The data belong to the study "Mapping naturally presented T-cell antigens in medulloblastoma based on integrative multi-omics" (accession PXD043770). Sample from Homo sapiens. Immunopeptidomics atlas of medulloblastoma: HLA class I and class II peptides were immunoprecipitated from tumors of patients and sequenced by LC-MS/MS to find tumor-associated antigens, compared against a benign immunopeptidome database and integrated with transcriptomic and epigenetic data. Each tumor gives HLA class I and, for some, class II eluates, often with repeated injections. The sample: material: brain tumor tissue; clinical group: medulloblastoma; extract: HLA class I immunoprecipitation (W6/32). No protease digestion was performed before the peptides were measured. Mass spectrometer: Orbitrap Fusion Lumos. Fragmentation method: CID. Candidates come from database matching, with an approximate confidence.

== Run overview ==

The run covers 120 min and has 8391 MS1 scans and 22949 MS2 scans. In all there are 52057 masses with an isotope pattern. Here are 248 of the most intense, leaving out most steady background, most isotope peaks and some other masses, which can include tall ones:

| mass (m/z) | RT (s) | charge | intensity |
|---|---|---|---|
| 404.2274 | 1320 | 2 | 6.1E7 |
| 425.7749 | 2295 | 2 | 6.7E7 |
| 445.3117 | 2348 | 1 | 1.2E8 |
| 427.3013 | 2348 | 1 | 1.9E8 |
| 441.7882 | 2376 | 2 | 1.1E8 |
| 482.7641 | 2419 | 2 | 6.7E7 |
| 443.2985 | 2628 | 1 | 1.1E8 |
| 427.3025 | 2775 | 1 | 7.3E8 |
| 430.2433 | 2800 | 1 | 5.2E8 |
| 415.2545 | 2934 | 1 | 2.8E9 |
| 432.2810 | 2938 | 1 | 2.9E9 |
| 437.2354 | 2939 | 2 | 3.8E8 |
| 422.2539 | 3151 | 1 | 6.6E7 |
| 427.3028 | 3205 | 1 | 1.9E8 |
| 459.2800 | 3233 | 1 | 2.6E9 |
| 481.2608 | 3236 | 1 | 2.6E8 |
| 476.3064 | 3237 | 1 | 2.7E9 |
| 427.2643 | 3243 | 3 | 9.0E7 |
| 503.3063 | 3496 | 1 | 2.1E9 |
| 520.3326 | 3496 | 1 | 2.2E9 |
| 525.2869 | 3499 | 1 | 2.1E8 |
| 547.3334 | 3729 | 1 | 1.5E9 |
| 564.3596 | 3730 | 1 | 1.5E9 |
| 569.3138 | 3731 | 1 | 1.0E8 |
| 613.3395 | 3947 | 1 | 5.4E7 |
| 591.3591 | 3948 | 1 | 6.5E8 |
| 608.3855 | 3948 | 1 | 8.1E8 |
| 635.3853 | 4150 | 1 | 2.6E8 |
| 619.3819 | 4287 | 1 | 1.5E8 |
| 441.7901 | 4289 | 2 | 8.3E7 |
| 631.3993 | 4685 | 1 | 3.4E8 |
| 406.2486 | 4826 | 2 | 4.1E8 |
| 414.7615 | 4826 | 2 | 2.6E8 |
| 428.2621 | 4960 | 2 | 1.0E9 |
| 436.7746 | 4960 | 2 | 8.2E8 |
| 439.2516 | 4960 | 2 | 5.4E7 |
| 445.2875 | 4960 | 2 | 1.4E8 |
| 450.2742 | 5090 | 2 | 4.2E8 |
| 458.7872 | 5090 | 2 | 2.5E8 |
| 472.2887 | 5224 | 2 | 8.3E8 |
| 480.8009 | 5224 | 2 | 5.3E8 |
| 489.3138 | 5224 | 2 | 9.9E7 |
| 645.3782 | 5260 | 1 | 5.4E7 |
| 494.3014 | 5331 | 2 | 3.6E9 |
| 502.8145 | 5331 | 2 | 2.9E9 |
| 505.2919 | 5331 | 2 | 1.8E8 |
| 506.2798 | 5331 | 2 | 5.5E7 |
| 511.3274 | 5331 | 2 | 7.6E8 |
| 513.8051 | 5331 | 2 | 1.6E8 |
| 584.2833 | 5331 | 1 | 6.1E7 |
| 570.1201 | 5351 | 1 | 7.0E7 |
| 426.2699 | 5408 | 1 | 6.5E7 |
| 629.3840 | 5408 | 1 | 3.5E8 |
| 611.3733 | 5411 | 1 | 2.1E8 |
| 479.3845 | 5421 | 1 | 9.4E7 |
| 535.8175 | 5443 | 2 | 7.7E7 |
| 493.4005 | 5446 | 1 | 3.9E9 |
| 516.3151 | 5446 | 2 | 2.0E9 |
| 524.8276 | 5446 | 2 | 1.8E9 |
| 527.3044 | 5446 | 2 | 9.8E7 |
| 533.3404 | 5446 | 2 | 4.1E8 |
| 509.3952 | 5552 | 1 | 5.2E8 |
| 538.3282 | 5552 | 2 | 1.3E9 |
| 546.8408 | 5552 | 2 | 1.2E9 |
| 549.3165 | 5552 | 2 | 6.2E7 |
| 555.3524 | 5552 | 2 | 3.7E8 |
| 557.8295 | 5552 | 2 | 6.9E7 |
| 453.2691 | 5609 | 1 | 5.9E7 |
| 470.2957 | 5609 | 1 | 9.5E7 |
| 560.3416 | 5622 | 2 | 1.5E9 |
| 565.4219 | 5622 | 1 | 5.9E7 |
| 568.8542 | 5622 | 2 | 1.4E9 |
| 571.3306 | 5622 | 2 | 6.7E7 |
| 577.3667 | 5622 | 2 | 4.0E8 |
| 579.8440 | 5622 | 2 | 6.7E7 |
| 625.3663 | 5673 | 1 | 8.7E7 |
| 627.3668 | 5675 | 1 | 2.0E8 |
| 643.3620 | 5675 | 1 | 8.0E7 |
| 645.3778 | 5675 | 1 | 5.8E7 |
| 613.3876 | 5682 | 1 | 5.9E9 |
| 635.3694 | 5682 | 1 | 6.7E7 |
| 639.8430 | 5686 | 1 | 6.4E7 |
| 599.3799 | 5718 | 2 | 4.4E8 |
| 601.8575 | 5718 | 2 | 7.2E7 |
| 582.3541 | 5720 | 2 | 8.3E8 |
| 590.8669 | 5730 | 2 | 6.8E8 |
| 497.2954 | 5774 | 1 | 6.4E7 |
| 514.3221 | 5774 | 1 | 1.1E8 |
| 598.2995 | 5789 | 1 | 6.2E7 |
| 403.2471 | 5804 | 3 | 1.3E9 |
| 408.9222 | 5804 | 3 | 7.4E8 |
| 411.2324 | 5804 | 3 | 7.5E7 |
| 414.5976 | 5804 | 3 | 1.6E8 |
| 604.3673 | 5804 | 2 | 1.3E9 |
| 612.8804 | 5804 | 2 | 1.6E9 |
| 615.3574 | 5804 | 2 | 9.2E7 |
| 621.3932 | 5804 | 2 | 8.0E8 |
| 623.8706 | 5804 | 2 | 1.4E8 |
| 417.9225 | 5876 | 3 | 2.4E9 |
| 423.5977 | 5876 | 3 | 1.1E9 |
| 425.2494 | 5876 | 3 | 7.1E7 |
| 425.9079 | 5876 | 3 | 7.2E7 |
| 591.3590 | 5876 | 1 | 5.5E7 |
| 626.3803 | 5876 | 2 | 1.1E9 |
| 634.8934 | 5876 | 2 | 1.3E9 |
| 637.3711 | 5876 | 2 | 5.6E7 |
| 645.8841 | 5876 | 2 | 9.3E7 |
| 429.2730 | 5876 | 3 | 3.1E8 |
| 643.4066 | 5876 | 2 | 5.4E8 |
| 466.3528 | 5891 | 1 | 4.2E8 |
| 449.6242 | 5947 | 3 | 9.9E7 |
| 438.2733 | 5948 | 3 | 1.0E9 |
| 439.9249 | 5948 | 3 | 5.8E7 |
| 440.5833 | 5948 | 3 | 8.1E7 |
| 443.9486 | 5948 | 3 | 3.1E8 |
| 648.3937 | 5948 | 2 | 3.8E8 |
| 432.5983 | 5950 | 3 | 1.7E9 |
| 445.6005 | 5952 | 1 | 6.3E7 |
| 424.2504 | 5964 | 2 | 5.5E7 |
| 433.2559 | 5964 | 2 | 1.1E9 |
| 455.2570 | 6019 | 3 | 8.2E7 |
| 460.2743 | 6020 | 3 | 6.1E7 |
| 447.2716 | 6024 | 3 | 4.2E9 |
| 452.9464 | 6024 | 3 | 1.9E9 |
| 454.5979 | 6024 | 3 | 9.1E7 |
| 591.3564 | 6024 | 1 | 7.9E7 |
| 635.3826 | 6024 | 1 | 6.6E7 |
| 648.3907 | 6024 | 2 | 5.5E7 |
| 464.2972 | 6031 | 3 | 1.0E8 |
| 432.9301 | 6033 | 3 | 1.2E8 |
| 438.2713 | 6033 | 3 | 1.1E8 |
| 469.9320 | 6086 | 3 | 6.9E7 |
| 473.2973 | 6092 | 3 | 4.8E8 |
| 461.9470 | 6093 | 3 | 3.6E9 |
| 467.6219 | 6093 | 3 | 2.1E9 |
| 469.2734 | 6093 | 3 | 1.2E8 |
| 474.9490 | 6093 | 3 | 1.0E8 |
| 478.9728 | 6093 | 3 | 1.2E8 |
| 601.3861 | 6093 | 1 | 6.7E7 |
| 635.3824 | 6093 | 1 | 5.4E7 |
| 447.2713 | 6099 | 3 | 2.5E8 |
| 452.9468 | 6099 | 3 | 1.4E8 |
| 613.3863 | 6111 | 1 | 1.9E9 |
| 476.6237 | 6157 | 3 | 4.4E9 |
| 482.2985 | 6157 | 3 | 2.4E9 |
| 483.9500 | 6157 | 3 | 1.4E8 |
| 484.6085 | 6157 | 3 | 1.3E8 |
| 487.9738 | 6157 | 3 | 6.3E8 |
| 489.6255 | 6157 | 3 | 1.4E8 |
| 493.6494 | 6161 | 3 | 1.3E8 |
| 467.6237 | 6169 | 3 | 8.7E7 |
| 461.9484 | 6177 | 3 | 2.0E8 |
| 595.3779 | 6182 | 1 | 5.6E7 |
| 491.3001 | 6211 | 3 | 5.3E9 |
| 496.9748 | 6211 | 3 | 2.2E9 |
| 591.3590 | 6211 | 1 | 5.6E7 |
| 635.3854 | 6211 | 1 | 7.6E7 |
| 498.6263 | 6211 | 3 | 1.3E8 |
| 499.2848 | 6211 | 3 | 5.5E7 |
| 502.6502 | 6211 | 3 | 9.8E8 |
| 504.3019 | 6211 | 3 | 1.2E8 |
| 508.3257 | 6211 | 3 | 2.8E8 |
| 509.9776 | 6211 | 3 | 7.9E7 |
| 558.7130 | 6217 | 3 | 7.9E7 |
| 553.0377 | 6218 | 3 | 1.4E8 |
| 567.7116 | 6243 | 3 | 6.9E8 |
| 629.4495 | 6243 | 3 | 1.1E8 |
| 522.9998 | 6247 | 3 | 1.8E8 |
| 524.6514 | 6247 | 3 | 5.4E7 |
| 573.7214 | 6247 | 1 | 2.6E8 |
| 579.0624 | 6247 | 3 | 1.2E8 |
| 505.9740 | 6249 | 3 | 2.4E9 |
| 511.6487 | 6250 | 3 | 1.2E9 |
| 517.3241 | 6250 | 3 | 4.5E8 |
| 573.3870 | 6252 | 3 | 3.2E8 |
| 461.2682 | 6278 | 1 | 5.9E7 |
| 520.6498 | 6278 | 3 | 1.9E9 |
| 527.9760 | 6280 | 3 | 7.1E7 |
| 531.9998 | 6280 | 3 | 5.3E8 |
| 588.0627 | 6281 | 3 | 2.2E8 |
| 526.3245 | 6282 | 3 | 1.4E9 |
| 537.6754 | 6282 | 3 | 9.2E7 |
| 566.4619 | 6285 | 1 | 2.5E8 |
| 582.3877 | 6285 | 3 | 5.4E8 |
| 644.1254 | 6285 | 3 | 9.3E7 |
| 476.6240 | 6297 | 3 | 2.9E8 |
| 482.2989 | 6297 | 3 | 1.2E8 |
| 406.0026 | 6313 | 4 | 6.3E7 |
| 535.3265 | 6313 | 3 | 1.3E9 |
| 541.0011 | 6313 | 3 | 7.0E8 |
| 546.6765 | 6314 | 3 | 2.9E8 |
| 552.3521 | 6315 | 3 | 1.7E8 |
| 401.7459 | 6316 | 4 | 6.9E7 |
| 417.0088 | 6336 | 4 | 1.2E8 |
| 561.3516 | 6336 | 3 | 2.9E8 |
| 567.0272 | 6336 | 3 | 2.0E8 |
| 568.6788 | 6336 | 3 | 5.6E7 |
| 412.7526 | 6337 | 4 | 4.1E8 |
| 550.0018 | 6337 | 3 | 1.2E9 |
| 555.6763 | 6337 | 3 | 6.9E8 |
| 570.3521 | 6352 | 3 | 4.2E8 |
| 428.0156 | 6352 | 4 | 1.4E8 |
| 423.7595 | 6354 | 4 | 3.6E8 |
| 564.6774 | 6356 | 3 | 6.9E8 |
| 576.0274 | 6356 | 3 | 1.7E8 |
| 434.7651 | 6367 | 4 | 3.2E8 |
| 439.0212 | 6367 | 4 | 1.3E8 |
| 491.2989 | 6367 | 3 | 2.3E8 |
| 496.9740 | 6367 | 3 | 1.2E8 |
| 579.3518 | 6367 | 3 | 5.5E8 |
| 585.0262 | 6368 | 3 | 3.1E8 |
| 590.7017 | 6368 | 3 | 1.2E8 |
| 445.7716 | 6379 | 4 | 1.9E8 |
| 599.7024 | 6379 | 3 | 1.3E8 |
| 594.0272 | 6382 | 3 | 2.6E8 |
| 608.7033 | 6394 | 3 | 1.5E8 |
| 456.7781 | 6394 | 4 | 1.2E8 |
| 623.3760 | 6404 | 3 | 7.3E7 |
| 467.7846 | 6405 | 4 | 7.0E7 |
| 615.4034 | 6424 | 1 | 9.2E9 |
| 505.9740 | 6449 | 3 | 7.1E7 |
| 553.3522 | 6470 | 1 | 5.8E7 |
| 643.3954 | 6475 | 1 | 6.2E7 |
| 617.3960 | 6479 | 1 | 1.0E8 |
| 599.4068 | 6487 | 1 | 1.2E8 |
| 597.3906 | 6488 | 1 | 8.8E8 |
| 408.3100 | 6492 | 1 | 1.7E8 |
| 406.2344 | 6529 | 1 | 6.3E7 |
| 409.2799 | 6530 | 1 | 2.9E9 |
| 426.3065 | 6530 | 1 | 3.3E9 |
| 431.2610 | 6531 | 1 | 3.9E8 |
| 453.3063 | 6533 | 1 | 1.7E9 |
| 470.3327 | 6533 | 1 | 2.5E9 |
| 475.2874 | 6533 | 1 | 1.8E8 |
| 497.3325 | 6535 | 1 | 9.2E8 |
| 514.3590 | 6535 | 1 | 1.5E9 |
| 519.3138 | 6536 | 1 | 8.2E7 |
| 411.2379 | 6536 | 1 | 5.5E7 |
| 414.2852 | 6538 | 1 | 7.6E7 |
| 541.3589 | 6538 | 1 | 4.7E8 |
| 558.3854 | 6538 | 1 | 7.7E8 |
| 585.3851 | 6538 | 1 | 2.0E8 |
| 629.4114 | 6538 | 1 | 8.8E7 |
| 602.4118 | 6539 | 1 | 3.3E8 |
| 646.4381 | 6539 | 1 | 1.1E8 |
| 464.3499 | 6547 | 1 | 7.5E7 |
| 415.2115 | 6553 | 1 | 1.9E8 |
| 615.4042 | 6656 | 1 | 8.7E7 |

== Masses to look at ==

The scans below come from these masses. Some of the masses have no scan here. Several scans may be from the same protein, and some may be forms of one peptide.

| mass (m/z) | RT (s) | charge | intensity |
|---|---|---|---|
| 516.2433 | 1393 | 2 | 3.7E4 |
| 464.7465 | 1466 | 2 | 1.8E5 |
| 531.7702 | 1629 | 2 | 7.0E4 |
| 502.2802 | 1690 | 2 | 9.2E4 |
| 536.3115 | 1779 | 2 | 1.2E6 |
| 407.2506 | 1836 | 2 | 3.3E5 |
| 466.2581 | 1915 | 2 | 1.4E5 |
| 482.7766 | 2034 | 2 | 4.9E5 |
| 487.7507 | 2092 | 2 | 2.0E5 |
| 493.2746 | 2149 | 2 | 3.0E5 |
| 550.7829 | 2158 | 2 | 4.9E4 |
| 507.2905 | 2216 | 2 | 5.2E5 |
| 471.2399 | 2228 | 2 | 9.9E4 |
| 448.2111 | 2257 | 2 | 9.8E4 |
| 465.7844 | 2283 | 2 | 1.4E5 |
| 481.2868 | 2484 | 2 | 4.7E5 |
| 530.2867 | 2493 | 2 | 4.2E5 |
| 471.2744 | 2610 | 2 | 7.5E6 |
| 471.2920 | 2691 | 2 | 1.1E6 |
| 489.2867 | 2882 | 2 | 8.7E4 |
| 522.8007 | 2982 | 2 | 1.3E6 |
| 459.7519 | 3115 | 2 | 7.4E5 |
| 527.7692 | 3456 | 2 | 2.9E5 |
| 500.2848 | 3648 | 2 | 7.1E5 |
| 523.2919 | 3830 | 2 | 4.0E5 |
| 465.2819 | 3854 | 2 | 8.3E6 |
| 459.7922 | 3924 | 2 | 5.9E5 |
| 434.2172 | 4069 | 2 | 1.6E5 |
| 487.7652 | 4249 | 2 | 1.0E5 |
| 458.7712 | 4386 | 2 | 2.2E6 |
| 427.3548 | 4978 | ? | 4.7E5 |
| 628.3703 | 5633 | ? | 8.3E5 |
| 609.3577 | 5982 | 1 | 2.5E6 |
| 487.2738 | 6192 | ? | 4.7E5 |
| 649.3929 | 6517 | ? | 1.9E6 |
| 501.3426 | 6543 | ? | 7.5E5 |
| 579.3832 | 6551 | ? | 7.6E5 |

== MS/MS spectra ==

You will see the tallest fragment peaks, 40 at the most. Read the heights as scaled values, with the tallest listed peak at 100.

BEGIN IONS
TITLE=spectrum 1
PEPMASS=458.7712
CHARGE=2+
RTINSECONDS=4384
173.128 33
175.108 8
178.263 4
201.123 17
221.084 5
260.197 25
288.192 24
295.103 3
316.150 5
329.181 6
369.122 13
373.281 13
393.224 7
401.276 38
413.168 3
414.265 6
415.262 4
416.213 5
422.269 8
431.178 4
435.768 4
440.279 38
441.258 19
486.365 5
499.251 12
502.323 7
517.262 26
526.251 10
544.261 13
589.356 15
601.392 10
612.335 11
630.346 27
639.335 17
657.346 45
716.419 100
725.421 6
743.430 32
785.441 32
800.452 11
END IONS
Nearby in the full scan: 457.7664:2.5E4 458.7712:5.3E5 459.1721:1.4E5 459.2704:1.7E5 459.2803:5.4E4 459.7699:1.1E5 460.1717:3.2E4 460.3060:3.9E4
Leading candidate: SLDDIIKL
Match probability: 0.99
From: THO complex subunit 4 (ALYREF, Q86V81) (or a close relative)
Peak assignments: 173.128 is a2, 201.123 is b2, 260.197 is y2, 316.150 is b3, 373.281 is y3, 393.224 is b7^2, 413.168 is b4-18, 431.178 is b4, 486.365 is y4, 526.251 is b5-18, 544.261 is b5, 601.392 is y5, 639.335 is b6-18, 657.346 is b6, 716.419 is y6, 785.441 is b7
Looks chimeric with: SLQSTILGV (2+, m/z 459.27): 175.108 is y2, 288.192 is y3, 329.181 is b3, 401.276 is y4, 416.213 is b4, 502.323 is y5, 517.262 is b5, 589.356 is y6, 630.346 is b6, 743.430 is b7, 800.452 is b8

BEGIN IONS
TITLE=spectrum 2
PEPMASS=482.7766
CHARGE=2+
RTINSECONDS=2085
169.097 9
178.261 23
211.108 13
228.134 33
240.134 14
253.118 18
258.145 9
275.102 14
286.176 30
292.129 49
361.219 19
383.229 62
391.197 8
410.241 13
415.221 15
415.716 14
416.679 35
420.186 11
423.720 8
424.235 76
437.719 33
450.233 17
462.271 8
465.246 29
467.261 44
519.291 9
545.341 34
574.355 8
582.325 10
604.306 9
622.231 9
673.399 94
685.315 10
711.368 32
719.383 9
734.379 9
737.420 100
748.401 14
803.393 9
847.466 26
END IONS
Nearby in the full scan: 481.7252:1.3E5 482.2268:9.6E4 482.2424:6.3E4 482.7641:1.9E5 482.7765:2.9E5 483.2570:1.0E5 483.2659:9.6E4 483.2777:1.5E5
Leading candidate: VQYKTQVV
Match probability: 0.90
From: Cystatin-A (CSTA, P01040)
Peak assignments: 211.108 is b2-17, 228.134 is b2, 391.197 is b3, 424.235 is b7^2, 519.291 is b4, 574.355 is y5, 737.420 is y6, 748.401 is b6, 847.466 is b7
Looks chimeric with: YQQALSRV (2+, m/z 482.76): 292.129 is b2, 361.219 is y3, 420.186 is b3, 545.341 is y5, 604.306 is b5, 673.399 is y6

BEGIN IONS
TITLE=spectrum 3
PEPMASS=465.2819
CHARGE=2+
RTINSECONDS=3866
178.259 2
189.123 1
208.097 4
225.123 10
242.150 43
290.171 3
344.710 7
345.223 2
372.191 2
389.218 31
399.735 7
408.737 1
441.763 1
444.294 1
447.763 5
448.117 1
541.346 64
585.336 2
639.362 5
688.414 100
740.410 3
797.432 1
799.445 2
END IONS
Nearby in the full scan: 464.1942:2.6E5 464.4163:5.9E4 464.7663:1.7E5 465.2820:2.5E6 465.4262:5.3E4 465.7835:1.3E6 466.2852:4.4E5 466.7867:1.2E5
Leading candidate: LQFPVGRI
Match probability: 0.99
From: Histone H2A type 1-A (H2AC1, Q96QV6) (or a close relative)
Peak assignments: 225.123 is b2-17, 242.150 is b2, 344.710 is y6^2, 345.223 is y3, 372.191 is b3-17, 389.218 is b3, 399.735 is b7^2, 408.737 is y7^2, 444.294 is y4, 541.346 is y5, 585.336 is b5, 688.414 is y6, 799.445 is y7-17
Looks chimeric with: GVFHVVTGL (2+, m/z 464.77): 189.123 is y2, 290.171 is y3, 639.362 is b6, 740.410 is b7, 797.432 is b8

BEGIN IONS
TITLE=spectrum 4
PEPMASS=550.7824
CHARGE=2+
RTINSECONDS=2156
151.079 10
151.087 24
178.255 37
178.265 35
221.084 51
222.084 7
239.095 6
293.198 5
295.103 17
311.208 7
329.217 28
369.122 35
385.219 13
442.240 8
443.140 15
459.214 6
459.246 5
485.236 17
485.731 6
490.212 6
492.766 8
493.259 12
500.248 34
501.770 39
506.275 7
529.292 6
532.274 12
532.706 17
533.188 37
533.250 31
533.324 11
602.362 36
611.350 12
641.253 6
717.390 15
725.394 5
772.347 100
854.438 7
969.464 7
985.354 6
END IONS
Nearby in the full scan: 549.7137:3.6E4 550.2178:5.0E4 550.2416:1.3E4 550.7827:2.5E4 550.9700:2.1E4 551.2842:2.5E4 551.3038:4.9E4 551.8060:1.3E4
Leading candidate: KSLPGQNEDL
Match probability: 0.99
From: Cystatin-A (CSTA, P01040)
Peak assignments: 311.208 is b3-18, 329.217 is b3, 485.236 is b9^2, 490.212 is y4, 611.350 is b6, 641.253 is internal-PGQNED, 725.394 is b7, 772.347 is y7, 854.438 is b8, 969.464 is b9

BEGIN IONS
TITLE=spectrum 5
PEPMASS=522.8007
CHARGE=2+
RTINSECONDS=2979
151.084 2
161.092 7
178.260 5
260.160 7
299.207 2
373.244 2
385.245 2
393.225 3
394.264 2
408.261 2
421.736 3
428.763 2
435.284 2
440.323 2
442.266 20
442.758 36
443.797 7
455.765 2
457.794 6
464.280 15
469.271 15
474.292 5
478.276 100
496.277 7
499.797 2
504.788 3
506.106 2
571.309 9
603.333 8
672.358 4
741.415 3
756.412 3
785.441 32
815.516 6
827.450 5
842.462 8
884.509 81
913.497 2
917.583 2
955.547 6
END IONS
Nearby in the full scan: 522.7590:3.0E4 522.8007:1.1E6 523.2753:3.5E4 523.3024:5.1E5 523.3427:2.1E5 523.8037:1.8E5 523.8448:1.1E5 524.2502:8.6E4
Leading candidate: KEAIETIVAA
Match probability: 0.99
From: Guanine nucleotide-binding protein G(s) subunit alpha isoforms short (GNAS, P63092)
Peak assignments: 161.092 is y2, 260.160 is y3, 373.244 is y4, 385.245 is internal-TIVA, 393.225 is b7^2, 442.266 is b4, 442.758 is b8^2, 469.271 is b9-18^2, 474.292 is y5, 478.276 is b9^2, 571.309 is b5, 603.333 is y6, 672.358 is b6, 785.441 is b7, 884.509 is b8, 955.547 is b9

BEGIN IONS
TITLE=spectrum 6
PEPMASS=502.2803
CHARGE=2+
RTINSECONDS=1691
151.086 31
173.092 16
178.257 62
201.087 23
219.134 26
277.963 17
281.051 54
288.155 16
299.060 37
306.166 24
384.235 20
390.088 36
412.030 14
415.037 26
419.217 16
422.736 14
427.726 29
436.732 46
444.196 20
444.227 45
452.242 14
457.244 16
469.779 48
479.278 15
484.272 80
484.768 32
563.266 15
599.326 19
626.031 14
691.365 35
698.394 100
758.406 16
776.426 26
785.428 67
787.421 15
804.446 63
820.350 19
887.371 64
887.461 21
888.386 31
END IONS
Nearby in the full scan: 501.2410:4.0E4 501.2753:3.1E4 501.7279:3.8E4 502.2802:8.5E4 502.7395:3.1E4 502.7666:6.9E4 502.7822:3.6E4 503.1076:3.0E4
Leading candidate: VQRSQVSSI
Match probability: 0.99
From: DENN domain-containing protein 4C (DENND4C, Q5VZ89)
Peak assignments: 219.134 is y2, 288.155 is y3-18, 306.166 is y3, 384.235 is b3, 427.726 is b8-18^2, 436.732 is b8^2, 599.326 is b5, 698.394 is b6, 776.426 is y7, 785.428 is b7, 887.461 is y8-17

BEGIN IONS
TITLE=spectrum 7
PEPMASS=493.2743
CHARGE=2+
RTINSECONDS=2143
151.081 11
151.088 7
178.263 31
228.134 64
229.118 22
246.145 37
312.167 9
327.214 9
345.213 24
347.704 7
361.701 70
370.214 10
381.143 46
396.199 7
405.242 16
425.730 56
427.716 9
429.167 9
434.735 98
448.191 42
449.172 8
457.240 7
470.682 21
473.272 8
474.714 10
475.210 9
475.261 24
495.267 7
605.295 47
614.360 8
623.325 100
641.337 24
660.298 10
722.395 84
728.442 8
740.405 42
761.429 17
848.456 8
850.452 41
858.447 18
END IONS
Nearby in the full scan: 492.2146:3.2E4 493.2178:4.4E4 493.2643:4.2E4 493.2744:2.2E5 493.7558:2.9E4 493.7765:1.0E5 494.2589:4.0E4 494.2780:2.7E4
Leading candidate: EQRVQVQV
Match probability: 0.99
From: Flotillin-1 (FLOT1, O75955)
Peak assignments: 228.134 is y2-18, 229.118 is y2-17, 246.145 is y2, 312.167 is b5-18^2, 345.213 is y3, 361.701 is b6-18^2, 396.199 is b3-18, 425.730 is b7-18^2, 434.735 is b7^2, 473.272 is y4, 495.267 is b4-18, 623.325 is b5-18, 641.337 is b5, 722.395 is b6-18, 728.442 is y6, 740.405 is b6, 850.452 is b7-18

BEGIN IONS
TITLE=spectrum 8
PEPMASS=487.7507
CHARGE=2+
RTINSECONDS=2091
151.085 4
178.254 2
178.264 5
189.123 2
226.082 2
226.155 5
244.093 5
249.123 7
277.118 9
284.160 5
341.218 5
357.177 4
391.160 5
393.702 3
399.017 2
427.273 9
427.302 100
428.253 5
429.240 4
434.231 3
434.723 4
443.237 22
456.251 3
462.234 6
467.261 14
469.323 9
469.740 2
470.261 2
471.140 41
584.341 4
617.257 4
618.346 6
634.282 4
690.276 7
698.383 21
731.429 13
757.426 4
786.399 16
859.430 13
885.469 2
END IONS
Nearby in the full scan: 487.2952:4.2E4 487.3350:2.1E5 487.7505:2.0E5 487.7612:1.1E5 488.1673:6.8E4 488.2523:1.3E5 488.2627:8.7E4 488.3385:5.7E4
Leading candidate: FENVGSPKP
Match probability: 0.99
From: Rho GTPase-activating protein 42 (ARHGAP42, A6NI28)
Peak assignments: 226.155 is y2-18, 249.123 is a2, 277.118 is b2, 284.160 is y6-17^2, 341.218 is y3, 391.160 is b3, 428.253 is y4, 467.261 is y5-18, 584.341 is y6, 617.257 is b6-17, 634.282 is b6, 698.383 is y7, 859.430 is b8

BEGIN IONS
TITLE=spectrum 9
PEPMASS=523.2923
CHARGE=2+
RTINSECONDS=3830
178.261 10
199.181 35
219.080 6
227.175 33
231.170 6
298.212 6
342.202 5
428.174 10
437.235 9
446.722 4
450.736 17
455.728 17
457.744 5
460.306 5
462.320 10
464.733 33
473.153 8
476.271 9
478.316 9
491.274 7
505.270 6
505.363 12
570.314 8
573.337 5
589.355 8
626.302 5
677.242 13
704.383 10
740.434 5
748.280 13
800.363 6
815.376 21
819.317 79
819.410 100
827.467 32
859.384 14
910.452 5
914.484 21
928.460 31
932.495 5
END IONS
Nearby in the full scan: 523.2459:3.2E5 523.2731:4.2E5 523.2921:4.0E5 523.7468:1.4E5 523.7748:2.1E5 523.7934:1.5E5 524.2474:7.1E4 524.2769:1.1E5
Leading candidate: LLDDLKSEL
Match probability: 0.90
Other possibilities: LIDDLKSEL, probability 0.05
Leucine and isoleucine cannot be told apart here.
From: Annexin A5 (ANXA5, P08758) (or a close relative)
Peak assignments (best match): 199.181 is a2, 227.175 is b2, 342.202 is b3, 457.744 is b8^2, 476.271 is y4, 570.314 is b5, 589.355 is y5, 704.383 is y6, 819.410 is y7, 914.484 is b8, 932.495 is y8
Looks chimeric with: AM[Oxidation]SSKFFLV (2+, m/z 523.27): 219.080 is b2, 231.170 is y2, 740.434 is y6, 815.376 is b7, 827.467 is y7, 928.460 is b8

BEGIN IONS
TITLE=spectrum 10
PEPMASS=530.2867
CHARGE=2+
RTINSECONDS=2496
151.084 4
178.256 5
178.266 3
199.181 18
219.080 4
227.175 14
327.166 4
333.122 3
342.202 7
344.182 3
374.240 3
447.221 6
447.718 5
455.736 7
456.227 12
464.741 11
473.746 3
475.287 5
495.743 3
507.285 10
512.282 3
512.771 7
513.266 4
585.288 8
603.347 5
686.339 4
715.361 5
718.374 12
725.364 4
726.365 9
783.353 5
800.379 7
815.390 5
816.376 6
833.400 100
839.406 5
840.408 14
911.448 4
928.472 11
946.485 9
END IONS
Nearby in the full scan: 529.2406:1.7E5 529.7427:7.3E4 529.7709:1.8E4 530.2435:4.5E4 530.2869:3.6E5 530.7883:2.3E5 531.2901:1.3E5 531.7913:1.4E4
Leading candidate: ILDDQTNKL
Match probability: 0.99
From: Disabled homolog 2 (DAB2, P98082)
Peak assignments: 199.181 is a2, 227.175 is b2, 342.202 is b3, 374.240 is y3, 455.736 is b8-18^2, 456.227 is b8-17^2, 464.741 is b8^2, 473.746 is y8^2, 475.287 is y4, 585.288 is b5, 603.347 is y5, 686.339 is b6, 718.374 is y6, 783.353 is b7-17, 800.379 is b7, 815.390 is y7-18, 816.376 is y7-17, 833.400 is y7, 911.448 is b8-17, 928.472 is b8, 946.485 is y8

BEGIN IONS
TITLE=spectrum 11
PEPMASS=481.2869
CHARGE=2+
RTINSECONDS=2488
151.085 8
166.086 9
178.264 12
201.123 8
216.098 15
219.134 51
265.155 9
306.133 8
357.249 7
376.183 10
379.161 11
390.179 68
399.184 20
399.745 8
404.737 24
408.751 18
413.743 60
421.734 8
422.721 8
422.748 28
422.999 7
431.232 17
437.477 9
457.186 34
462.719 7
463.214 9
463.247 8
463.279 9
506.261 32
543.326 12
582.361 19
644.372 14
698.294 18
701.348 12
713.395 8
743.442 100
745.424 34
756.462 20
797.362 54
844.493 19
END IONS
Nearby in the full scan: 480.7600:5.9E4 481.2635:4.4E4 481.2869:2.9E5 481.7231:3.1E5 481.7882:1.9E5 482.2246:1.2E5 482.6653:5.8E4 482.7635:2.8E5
Leading candidate: ISRSVTVTV
Match probability: 0.85
Other possibilities: RVSVTTVTV, probability 0.15
Another sequence also explains some of the peaks.
From: Dual specificity protein phosphatase 7 (DUSP7, Q16829) (or a close relative)
Peak assignments (best match): 201.123 is b2, 219.134 is y2, 413.743 is b8-18^2, 422.748 is b8^2, 543.326 is b5, 644.372 is b6, 743.442 is b7, 844.493 is b8
Looks chimeric with: HTAM[Oxidation]PGSVF (2+, m/z 481.72): 166.086 is y1, 265.155 is y2, 457.186 is b4, 506.261 is y5, 698.294 is b7, 797.362 is b8

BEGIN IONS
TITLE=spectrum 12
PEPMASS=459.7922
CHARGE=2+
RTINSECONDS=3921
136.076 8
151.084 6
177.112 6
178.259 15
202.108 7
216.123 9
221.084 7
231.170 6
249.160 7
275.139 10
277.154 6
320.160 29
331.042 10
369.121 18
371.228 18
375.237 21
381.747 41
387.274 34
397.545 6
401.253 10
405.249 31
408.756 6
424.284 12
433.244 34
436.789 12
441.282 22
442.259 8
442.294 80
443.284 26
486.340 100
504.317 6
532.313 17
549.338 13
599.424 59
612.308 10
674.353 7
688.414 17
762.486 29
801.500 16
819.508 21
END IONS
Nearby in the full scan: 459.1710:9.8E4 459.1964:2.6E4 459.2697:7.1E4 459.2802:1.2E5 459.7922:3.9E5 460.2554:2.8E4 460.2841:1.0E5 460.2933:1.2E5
Leading candidate: VGYLVRLV
Match probability: 0.99
From: Frizzled-8 (FZD8, Q9H461)
Peak assignments: 136.076 is immonium Y, 231.170 is y2, 249.160 is internal-YL-28, 277.154 is internal-YL, 320.160 is b3, 381.747 is y6^2, 387.274 is y3, 401.253 is b7^2, 405.249 is a4, 433.244 is b4, 486.340 is y4, 504.317 is a5, 532.313 is b5, 599.424 is y5, 688.414 is b6, 762.486 is y6, 801.500 is b7, 819.508 is y7

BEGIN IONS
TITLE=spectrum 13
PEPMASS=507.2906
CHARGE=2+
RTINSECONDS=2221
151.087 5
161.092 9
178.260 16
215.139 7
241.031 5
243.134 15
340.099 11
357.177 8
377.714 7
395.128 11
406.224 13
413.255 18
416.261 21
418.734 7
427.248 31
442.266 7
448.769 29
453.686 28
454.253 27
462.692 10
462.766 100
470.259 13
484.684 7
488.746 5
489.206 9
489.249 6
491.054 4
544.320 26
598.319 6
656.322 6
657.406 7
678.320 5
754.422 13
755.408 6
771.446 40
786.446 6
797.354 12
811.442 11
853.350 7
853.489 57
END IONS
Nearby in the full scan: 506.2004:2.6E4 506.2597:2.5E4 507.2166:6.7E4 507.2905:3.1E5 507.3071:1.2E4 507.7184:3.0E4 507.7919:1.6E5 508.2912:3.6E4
Leading candidate: IENIQRVAA
Match probability: 0.99
From: Catenin beta-1 (CTNNB1, P35222)
Peak assignments: 161.092 is y2, 215.139 is a2, 243.134 is b2, 357.177 is b3, 377.714 is b6^2, 416.261 is y4, 418.734 is b7-17^2, 427.248 is b7^2, 442.266 is a4, 454.253 is b8-17^2, 462.766 is b8^2, 470.259 is b4, 544.320 is y5, 598.319 is b5, 657.406 is y6, 754.422 is b6, 771.446 is y7, 853.489 is b7

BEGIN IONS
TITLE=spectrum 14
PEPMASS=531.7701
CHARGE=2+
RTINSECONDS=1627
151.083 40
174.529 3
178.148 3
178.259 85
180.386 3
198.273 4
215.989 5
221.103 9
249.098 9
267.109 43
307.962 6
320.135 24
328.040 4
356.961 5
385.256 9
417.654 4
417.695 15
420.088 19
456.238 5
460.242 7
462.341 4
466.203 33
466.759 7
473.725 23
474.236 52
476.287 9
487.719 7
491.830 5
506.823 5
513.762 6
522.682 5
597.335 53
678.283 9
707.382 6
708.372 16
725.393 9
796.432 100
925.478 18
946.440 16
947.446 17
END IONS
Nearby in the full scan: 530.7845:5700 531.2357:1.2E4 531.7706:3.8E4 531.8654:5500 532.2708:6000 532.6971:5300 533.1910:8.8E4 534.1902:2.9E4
Leading candidate: HEAQPDRLP
Match probability: 0.99
From: RAS guanyl-releasing protein 4 (RASGRP4, Q8TDF6)
Peak assignments: 249.098 is b2-18, 267.109 is b2, 320.135 is b3-18, 385.256 is y3, 417.695 is b7^2, 466.203 is b4, 474.236 is b8^2, 597.335 is y5, 678.283 is b6, 707.382 is y6-18, 708.372 is y6-17, 725.393 is y6, 796.432 is y7, 925.478 is y8

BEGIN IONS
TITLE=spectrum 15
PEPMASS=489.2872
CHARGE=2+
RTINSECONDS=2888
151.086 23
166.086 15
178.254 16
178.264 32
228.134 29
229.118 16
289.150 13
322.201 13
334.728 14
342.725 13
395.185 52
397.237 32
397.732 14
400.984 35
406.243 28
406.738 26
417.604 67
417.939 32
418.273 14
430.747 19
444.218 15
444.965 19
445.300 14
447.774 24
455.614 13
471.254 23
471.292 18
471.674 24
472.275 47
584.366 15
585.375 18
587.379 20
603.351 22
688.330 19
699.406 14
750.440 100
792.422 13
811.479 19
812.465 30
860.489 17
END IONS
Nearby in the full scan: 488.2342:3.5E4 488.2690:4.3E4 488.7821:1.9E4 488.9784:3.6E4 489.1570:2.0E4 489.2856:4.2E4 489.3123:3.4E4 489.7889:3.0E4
Leading candidate: VQYLVKEV
Match probability: 0.98
From: Ankyrin repeat and KH domain-containing protein 1 (ANKHD1, Q8IWZ3)
Peak assignments: 228.134 is b2, 229.118 is y2-18, 430.747 is b7^2, 587.379 is y5, 603.351 is b5, 750.440 is y6, 860.489 is b7

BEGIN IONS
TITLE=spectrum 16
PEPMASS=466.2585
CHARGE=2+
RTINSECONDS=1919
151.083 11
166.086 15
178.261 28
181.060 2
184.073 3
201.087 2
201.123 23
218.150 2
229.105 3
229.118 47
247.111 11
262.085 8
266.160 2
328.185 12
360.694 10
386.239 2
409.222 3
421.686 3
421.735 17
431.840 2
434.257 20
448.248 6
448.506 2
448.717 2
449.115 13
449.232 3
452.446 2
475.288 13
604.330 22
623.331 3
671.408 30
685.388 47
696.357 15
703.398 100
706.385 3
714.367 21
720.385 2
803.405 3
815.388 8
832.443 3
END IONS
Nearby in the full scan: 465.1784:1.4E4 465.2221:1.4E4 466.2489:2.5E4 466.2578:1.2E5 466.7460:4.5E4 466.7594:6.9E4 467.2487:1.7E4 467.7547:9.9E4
Leading candidate: VEVEGTVKA
Match probability: 0.99
From: Acetyl-CoA carboxylase 1 (ACACA, Q13085)
Peak assignments: 201.123 is a2, 218.150 is y2, 229.118 is b2, 328.185 is b3, 386.239 is internal-GTVK, 421.735 is b8^2, 475.288 is y5, 604.330 is y6, 685.388 is y7-18, 696.357 is b7-18, 703.398 is y7, 714.367 is b7, 832.443 is y8

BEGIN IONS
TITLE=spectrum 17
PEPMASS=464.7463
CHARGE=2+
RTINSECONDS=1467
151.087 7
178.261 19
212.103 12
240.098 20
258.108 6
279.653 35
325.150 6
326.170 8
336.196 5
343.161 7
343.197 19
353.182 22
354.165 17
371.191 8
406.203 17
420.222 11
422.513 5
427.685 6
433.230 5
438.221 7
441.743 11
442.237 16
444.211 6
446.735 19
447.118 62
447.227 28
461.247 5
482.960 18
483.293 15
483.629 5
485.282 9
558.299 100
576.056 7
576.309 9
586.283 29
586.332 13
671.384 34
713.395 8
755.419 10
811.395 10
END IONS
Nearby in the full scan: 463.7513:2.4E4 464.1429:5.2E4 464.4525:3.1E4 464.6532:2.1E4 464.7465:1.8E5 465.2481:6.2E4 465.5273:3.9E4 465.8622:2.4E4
Leading candidate: QELPSQRA
Match probability: 0.85
From: Alpha/beta hydrolase domain-containing protein 17A (ABHD17A, Q96GS6)
Peak assignments: 240.098 is b2-18, 258.108 is b2, 279.653 is y5^2, 336.196 is y6^2, 343.197 is a3, 353.182 is b3-18, 354.165 is b3-17, 371.191 is b3, 420.222 is b7^2, 461.247 is y4, 558.299 is y5, 671.384 is y6

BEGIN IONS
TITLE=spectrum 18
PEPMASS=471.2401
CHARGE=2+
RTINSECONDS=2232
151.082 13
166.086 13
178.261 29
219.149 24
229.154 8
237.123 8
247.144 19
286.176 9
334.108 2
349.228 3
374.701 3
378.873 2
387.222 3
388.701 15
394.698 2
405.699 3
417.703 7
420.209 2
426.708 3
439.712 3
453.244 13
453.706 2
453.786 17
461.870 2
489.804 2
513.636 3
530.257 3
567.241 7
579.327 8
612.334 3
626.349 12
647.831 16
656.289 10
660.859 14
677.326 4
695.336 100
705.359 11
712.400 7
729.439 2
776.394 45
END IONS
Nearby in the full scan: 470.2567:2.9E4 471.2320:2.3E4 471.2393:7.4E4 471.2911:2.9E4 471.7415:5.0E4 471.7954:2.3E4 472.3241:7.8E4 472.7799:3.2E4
Leading candidate: FVKSGGEAF
Match probability: 0.99
From: Sorting nexin-18 (SNX18, Q96RF0)
Peak assignments: 166.086 is y1, 219.149 is a2, 237.123 is y2, 247.144 is b2, 388.701 is b8^2, 567.241 is y6, 677.326 is y7-18, 695.336 is y7, 705.359 is b7, 776.394 is b8

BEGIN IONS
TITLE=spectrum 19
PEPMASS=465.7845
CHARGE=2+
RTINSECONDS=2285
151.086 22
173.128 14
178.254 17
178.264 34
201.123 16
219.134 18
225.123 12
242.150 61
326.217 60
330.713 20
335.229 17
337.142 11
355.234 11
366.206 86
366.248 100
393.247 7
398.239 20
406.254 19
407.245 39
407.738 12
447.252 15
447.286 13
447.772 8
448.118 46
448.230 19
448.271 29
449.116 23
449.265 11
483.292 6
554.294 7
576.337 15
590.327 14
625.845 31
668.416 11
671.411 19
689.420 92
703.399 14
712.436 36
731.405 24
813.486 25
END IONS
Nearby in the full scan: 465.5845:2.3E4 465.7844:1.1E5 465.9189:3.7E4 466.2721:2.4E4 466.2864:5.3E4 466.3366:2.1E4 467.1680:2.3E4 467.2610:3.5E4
Leading candidate: LQIQTKTV
Match probability: 0.99
From: Histone acetyltransferase p300 (EP300, Q09472)
Peak assignments: 201.123 is y2-18, 219.134 is y2, 225.123 is b2-17, 242.150 is b2, 355.234 is b3, 398.239 is b7-18^2, 407.245 is b7^2, 483.292 is b4, 576.337 is y5, 671.411 is y6-18, 689.420 is y6, 712.436 is b6, 813.486 is b7

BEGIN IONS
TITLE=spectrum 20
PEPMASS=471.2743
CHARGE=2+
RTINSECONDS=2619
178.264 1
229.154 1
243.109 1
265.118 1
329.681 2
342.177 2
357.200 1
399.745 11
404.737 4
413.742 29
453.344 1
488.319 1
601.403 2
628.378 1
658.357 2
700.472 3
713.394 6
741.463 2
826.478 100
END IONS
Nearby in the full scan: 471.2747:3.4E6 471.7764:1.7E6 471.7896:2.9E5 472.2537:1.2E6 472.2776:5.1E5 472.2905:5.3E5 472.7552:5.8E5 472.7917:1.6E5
Leading candidate: AELATRAIP
Match probability: 0.70
Other possibilities: AELATRALP, probability 0.25
Leucine and isoleucine cannot be told apart here.
From: Catenin beta-1 (CTNNB1, P35222) (or a close relative)
Peak assignments (best match): 229.154 is y2, 357.200 is b7^2, 404.737 is b8-18^2, 413.742 is b8^2, 628.378 is y6, 713.394 is b7, 741.463 is y7, 826.478 is b8

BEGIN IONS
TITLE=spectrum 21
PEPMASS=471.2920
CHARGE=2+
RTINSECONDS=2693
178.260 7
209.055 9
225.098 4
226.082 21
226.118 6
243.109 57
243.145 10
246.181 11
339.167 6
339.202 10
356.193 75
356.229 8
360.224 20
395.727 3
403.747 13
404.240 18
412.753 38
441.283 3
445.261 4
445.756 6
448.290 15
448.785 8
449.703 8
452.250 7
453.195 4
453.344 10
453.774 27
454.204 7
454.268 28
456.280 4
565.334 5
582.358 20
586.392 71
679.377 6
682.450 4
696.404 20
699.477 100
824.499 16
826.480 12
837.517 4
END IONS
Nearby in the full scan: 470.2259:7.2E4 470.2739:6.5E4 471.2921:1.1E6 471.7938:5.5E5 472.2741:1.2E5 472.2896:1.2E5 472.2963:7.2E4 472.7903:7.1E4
Leading candidate: NQIILNKV
Match probability: 0.99
From: Protein lin-54 homolog (LIN54, Q6MZP7)
Peak assignments: 225.098 is b2-18, 226.082 is b2-17, 243.109 is b2, 243.145 is internal-NK, 246.181 is y2, 339.167 is b3-17, 356.193 is b3, 356.229 is internal-LNK, 360.224 is y3, 403.747 is b7-18^2, 404.240 is b7-17^2, 412.753 is b7^2, 452.250 is b4-17, 456.280 is y4-17, 565.334 is b5-17, 582.358 is b5, 586.392 is y5, 679.377 is b6-17, 682.450 is y6-17, 696.404 is b6, 699.477 is y6, 824.499 is b7

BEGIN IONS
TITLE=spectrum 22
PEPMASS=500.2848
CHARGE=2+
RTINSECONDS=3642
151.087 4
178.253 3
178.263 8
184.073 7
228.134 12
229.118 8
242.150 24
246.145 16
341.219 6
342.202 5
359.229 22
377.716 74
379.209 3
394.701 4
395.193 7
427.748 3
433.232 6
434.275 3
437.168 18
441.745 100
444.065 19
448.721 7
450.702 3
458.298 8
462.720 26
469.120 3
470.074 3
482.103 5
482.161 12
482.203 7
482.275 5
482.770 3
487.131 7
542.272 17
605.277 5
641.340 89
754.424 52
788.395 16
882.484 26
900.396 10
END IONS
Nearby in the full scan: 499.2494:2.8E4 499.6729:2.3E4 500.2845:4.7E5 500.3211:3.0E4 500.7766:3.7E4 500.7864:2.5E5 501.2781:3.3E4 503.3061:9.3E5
Leading candidate: HQLYVLQV
Match probability: 0.99
From: Engulfment and cell motility protein 1 (ELMO1, Q92556) (or a close relative)
Peak assignments: 228.134 is y2-18, 229.118 is y2-17, 242.150 is internal-QL, 246.145 is y2, 341.219 is y3-18, 342.202 is y3-17, 359.229 is y3, 377.716 is b6^2, 379.209 is b3, 433.232 is b7-17^2, 441.745 is b7^2, 458.298 is y4, 542.272 is b4, 641.340 is b5, 754.424 is b6, 882.484 is b7

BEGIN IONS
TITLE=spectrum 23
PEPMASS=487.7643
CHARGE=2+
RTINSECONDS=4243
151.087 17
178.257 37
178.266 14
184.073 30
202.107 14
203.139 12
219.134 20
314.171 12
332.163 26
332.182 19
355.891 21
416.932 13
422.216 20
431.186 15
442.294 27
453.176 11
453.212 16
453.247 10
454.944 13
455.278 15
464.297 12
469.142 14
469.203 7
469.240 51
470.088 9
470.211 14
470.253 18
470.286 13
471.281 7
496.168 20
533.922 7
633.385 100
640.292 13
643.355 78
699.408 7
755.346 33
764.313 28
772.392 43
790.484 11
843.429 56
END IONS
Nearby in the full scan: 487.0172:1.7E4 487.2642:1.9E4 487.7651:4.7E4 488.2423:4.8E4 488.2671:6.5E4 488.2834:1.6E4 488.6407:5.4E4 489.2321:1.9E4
Leading candidate: ALM[Oxidation]PTLEAL
Match probability: 0.99
From: Histone acetyltransferase p300 (EP300, Q09472) (or a close relative)
Peak assignments: 203.139 is y2, 314.171 is y3-18, 332.163 is b3, 332.182 is y3, 643.355 is b6, 772.392 is b7, 843.429 is b8

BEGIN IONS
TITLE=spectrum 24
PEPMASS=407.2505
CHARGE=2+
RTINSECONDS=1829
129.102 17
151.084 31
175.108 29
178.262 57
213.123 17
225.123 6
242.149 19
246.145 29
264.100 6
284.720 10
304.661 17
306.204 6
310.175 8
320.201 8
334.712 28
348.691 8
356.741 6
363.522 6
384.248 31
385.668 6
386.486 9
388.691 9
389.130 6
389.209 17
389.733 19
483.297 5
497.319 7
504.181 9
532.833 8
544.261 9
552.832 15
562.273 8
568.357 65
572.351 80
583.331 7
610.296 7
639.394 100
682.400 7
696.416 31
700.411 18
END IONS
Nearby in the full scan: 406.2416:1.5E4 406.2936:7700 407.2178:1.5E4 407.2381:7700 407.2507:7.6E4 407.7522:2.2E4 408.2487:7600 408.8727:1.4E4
Leading candidate: IQRVAAGV
Match probability: 0.99
From: Catenin beta-1 (CTNNB1, P35222) (or a close relative)
Peak assignments: 175.108 is y2, 225.123 is b2-17, 242.149 is b2, 246.145 is y3, 320.201 is b6^2, 497.319 is b4, 568.357 is b5, 572.351 is y6, 639.394 is b6, 696.416 is b7, 700.411 is y7

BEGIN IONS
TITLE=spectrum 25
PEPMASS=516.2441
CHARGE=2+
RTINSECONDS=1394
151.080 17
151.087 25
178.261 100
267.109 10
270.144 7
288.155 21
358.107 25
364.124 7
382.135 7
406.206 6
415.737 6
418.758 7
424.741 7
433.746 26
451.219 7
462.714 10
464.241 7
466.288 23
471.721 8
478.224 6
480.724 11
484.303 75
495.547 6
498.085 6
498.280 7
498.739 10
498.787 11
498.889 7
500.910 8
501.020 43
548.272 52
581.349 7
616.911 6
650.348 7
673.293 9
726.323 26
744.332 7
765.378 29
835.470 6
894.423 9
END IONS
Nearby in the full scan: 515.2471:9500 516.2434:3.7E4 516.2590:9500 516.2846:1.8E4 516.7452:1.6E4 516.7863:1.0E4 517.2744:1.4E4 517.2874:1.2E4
Leading candidate: HEDYKAPTA
Match probability: 0.99
From: Arf-GAP with SH3 domain, ANK repeat and PH domain-containing protein 2 (ASAP2, O43150)
Peak assignments: 267.109 is b2, 270.144 is y3-18, 288.155 is y3, 364.124 is b3-18, 382.135 is b3, 462.714 is b8-18^2, 471.721 is b8^2, 650.348 is y6, 673.293 is b5, 726.323 is b6-18, 744.332 is b6, 765.378 is y7, 894.423 is y8

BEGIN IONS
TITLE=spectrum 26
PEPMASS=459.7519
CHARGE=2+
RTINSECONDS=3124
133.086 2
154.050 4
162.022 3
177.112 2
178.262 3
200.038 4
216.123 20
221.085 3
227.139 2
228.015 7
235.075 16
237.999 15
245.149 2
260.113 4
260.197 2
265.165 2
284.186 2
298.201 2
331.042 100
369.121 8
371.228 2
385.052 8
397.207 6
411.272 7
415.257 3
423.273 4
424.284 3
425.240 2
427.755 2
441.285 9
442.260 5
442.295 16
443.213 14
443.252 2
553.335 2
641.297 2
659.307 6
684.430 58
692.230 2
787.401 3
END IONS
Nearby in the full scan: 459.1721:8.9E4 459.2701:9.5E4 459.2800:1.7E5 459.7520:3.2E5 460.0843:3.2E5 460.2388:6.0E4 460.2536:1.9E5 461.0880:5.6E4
Leading candidate: SM[Oxidation]PDVLKI
Match probability: 0.90
From: Protein TASOR (TASOR, Q9UK61)
Peak assignments: 235.075 is b2, 260.197 is y2, 425.240 is internal-PDVL, 427.755 is precursor-64^2, 553.335 is internal-PDVLK, 641.297 is b6-18, 659.307 is b6, 684.430 is y6, 787.401 is b7

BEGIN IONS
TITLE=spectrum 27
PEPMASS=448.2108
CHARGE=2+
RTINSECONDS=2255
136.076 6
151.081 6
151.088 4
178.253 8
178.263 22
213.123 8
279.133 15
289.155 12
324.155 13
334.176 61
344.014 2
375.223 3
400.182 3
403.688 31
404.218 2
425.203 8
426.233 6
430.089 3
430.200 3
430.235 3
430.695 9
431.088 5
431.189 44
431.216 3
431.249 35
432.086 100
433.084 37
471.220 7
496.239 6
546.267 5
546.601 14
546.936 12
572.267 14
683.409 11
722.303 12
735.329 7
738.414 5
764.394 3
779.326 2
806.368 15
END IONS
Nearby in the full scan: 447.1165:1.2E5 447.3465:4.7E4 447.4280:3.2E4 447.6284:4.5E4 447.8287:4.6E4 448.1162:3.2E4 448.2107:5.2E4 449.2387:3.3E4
Leading candidate: NEGVATYAA
Match probability: 0.90
From: Catenin beta-1 (CTNNB1, P35222)
Peak assignments: 136.076 is immonium Y, 324.155 is y3, 400.182 is b4, 425.203 is y4, 471.220 is b5, 496.239 is y5, 572.267 is b6, 735.329 is b7, 806.368 is b8

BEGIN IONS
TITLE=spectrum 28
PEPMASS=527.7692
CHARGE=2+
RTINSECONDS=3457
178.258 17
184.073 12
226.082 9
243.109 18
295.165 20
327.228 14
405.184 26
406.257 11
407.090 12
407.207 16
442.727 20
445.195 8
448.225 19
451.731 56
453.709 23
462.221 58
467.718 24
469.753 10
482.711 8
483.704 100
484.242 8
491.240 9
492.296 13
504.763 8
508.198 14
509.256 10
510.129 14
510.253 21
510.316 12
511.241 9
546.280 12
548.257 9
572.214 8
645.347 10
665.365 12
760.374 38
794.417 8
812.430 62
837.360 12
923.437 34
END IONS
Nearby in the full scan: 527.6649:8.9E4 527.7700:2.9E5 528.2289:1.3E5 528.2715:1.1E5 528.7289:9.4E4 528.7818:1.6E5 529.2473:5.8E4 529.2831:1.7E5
Leading candidate: NQFRVDYI
Match probability: 0.99
From: Guanine nucleotide-binding protein G(s) subunit alpha isoforms short (GNAS, P63092)
Peak assignments: 226.082 is b2-17, 243.109 is b2, 295.165 is y2, 453.709 is b7-17^2, 462.221 is b7^2, 509.256 is y4, 546.280 is b4, 645.347 is b5, 665.365 is y5, 760.374 is b6, 794.417 is y6-18, 812.430 is y6, 923.437 is b7

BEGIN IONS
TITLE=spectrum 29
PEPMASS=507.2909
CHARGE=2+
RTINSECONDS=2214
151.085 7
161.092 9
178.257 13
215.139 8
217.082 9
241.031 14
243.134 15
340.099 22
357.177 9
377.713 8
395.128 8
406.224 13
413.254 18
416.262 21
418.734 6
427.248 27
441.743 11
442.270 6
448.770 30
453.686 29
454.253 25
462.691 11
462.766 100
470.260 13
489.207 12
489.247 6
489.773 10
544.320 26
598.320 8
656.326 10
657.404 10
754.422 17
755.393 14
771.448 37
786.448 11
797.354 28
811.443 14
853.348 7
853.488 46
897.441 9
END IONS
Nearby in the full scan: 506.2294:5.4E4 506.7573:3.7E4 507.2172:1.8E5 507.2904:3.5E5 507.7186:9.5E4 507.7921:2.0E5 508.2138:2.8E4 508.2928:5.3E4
Same precursor as scan 13 and at about the same time. Recurring here: scan 13's b7, b7^2, b8^2, y2, y4, y5, y6 and y7.
Leading candidate: IENIQRVAA
Match probability: 0.99
From: Catenin beta-1 (CTNNB1, P35222)
Peak assignments: 161.092 is y2, 215.139 is a2, 243.134 is b2, 357.177 is b3, 377.713 is b6^2, 416.262 is y4, 418.734 is b7-17^2, 427.248 is b7^2, 441.743 is y8-18^2, 454.253 is b8-17^2, 462.766 is b8^2, 470.260 is b4, 544.320 is y5, 598.320 is b5, 657.404 is y6, 754.422 is b6, 771.448 is y7, 853.488 is b7

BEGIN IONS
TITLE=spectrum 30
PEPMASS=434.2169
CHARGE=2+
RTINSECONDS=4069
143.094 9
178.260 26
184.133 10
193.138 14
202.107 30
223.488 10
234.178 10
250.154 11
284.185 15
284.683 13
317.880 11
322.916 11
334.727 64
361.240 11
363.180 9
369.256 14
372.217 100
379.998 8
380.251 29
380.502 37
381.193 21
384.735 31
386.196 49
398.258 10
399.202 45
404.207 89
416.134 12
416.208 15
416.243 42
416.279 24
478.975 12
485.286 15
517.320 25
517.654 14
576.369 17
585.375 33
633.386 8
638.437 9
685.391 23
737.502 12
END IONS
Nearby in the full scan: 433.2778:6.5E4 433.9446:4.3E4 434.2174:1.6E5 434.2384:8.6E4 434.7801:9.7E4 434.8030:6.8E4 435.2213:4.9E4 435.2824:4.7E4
Leading candidate: not identified

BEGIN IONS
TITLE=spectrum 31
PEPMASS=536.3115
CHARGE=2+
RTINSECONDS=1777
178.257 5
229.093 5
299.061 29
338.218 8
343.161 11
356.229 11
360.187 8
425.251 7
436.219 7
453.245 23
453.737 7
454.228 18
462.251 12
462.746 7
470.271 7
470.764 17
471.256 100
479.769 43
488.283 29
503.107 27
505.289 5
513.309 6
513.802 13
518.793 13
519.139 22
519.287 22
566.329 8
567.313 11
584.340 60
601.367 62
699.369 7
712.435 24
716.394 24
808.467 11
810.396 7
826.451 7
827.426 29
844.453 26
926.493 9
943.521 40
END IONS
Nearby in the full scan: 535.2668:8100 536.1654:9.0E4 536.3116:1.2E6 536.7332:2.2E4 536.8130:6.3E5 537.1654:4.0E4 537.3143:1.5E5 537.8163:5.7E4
Leading candidate: KVQDIKNNL
Match probability: 0.99
From: Guanine nucleotide-binding protein G(s) subunit alpha isoforms short (GNAS, P63092)
Peak assignments: 229.093 is internal-NN, 338.218 is b3-18, 343.161 is y3-17, 356.229 is b3, 360.187 is y3, 453.245 is b4-18, 454.228 is b4-17, 462.251 is b8-17^2, 470.271 is y4-18, 470.764 is b8^2, 471.256 is b4, 488.283 is y4, 566.329 is b5-18, 567.313 is b5-17, 584.340 is b5, 601.367 is y5, 699.369 is y6-17, 712.435 is b6, 716.394 is y6, 808.467 is b7-18, 827.426 is y7-17, 844.453 is y7, 926.493 is y8-17, 943.521 is y8

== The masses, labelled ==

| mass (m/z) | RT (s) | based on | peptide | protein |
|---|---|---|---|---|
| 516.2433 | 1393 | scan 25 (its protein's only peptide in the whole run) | HEDYKAPTA | ASAP2 (rests on one peptide) |
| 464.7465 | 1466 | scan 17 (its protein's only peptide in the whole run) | QELPSQRA | ABHD17A (rests on one peptide) |
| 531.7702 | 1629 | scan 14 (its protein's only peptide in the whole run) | HEAQPDRLP | RASGRP4 (rests on one peptide) |
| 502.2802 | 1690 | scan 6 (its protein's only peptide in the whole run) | VQRSQVSSI | DENND4C (rests on one peptide) |
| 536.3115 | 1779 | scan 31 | KVQDIKNNL | GNAS |
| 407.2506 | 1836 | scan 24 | IQRVAAGV | CTNNB1 (or a close relative) |
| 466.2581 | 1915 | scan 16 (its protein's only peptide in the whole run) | VEVEGTVKA | ACACA (rests on one peptide) |
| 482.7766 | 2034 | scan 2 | VQYKTQVV | CSTA |
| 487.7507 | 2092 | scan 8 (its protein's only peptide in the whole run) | FENVGSPKP | ARHGAP42 (rests on one peptide) |
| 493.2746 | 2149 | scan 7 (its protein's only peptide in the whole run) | EQRVQVQV | FLOT1 (rests on one peptide) |
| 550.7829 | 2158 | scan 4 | KSLPGQNEDL | CSTA |
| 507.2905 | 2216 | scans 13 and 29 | IENIQRVAA | CTNNB1 |
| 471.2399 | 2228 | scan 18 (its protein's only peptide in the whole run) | FVKSGGEAF | SNX18 (rests on one peptide) |
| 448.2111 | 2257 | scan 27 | NEGVATYAA | CTNNB1 |
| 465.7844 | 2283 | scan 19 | LQIQTKTV | EP300 |
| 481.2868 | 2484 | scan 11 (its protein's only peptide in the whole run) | ISRSVTVTV | DUSP7 (or a close relative) (rests on one peptide) |
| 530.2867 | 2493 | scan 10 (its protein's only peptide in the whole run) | ILDDQTNKL | DAB2 (rests on one peptide) |
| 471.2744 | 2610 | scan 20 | AELATRAIP (I or L uncertain) | CTNNB1 (or a close relative) |
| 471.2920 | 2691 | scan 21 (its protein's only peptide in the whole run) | NQIILNKV | LIN54 (rests on one peptide) |
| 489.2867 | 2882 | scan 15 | VQYLVKEV | ANKHD1 |
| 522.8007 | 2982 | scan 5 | KEAIETIVAA | GNAS |
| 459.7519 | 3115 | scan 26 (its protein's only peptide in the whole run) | SM[Oxidation]PDVLKI | TASOR (rests on one peptide) |
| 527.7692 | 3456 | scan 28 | NQFRVDYI | GNAS |
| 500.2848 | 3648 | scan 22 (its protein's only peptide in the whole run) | HQLYVLQV | ELMO1 (or a close relative) (rests on one peptide) |
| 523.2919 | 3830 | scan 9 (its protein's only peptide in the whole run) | LLDDLKSEL | ANXA5 (or a close relative) (rests on one peptide) |
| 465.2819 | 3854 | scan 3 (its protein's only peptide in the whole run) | LQFPVGRI | H2AC1 (or a close relative) (rests on one peptide) |
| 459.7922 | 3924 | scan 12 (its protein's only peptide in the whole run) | VGYLVRLV | FZD8 (rests on one peptide) |
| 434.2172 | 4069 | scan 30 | no label | - |
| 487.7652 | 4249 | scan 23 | ALM[Oxidation]PTLEAL | EP300 (or a close relative) |
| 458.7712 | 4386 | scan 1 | SLDDIIKL | ALYREF (or a close relative) |
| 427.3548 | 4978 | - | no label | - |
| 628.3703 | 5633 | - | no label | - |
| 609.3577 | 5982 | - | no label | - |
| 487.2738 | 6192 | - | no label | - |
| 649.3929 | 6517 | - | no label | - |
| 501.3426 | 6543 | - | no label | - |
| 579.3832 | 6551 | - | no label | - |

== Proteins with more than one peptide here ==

- Scans 2 and 4: 2 peptides of Cystatin-A (CSTA, P01040). These scans cover residues 41-48 and 71-80 of its 98 residues.
- Scans 5, 28 and 31: 3 peptides of Guanine nucleotide-binding protein G(s) subunit alpha isoforms short (GNAS, P63092). These scans cover residues 91-109 and 124-131 of its 394 residues.
- Scans 13, 20, 24, 27 and 29: 4 peptides of Catenin beta-1 (CTNNB1, P35222). These scans cover residues 146-154, 607-617 and 648-656 of its 781 residues. 2 of the peptides could also come from a close relative.
- Scans 19 and 23: 2 peptides of Histone acetyltransferase p300 (EP300, Q09472). These scans cover residues 272-279 and 1057-1065 of its 2414 residues. 1 of the peptides could also come from a close relative.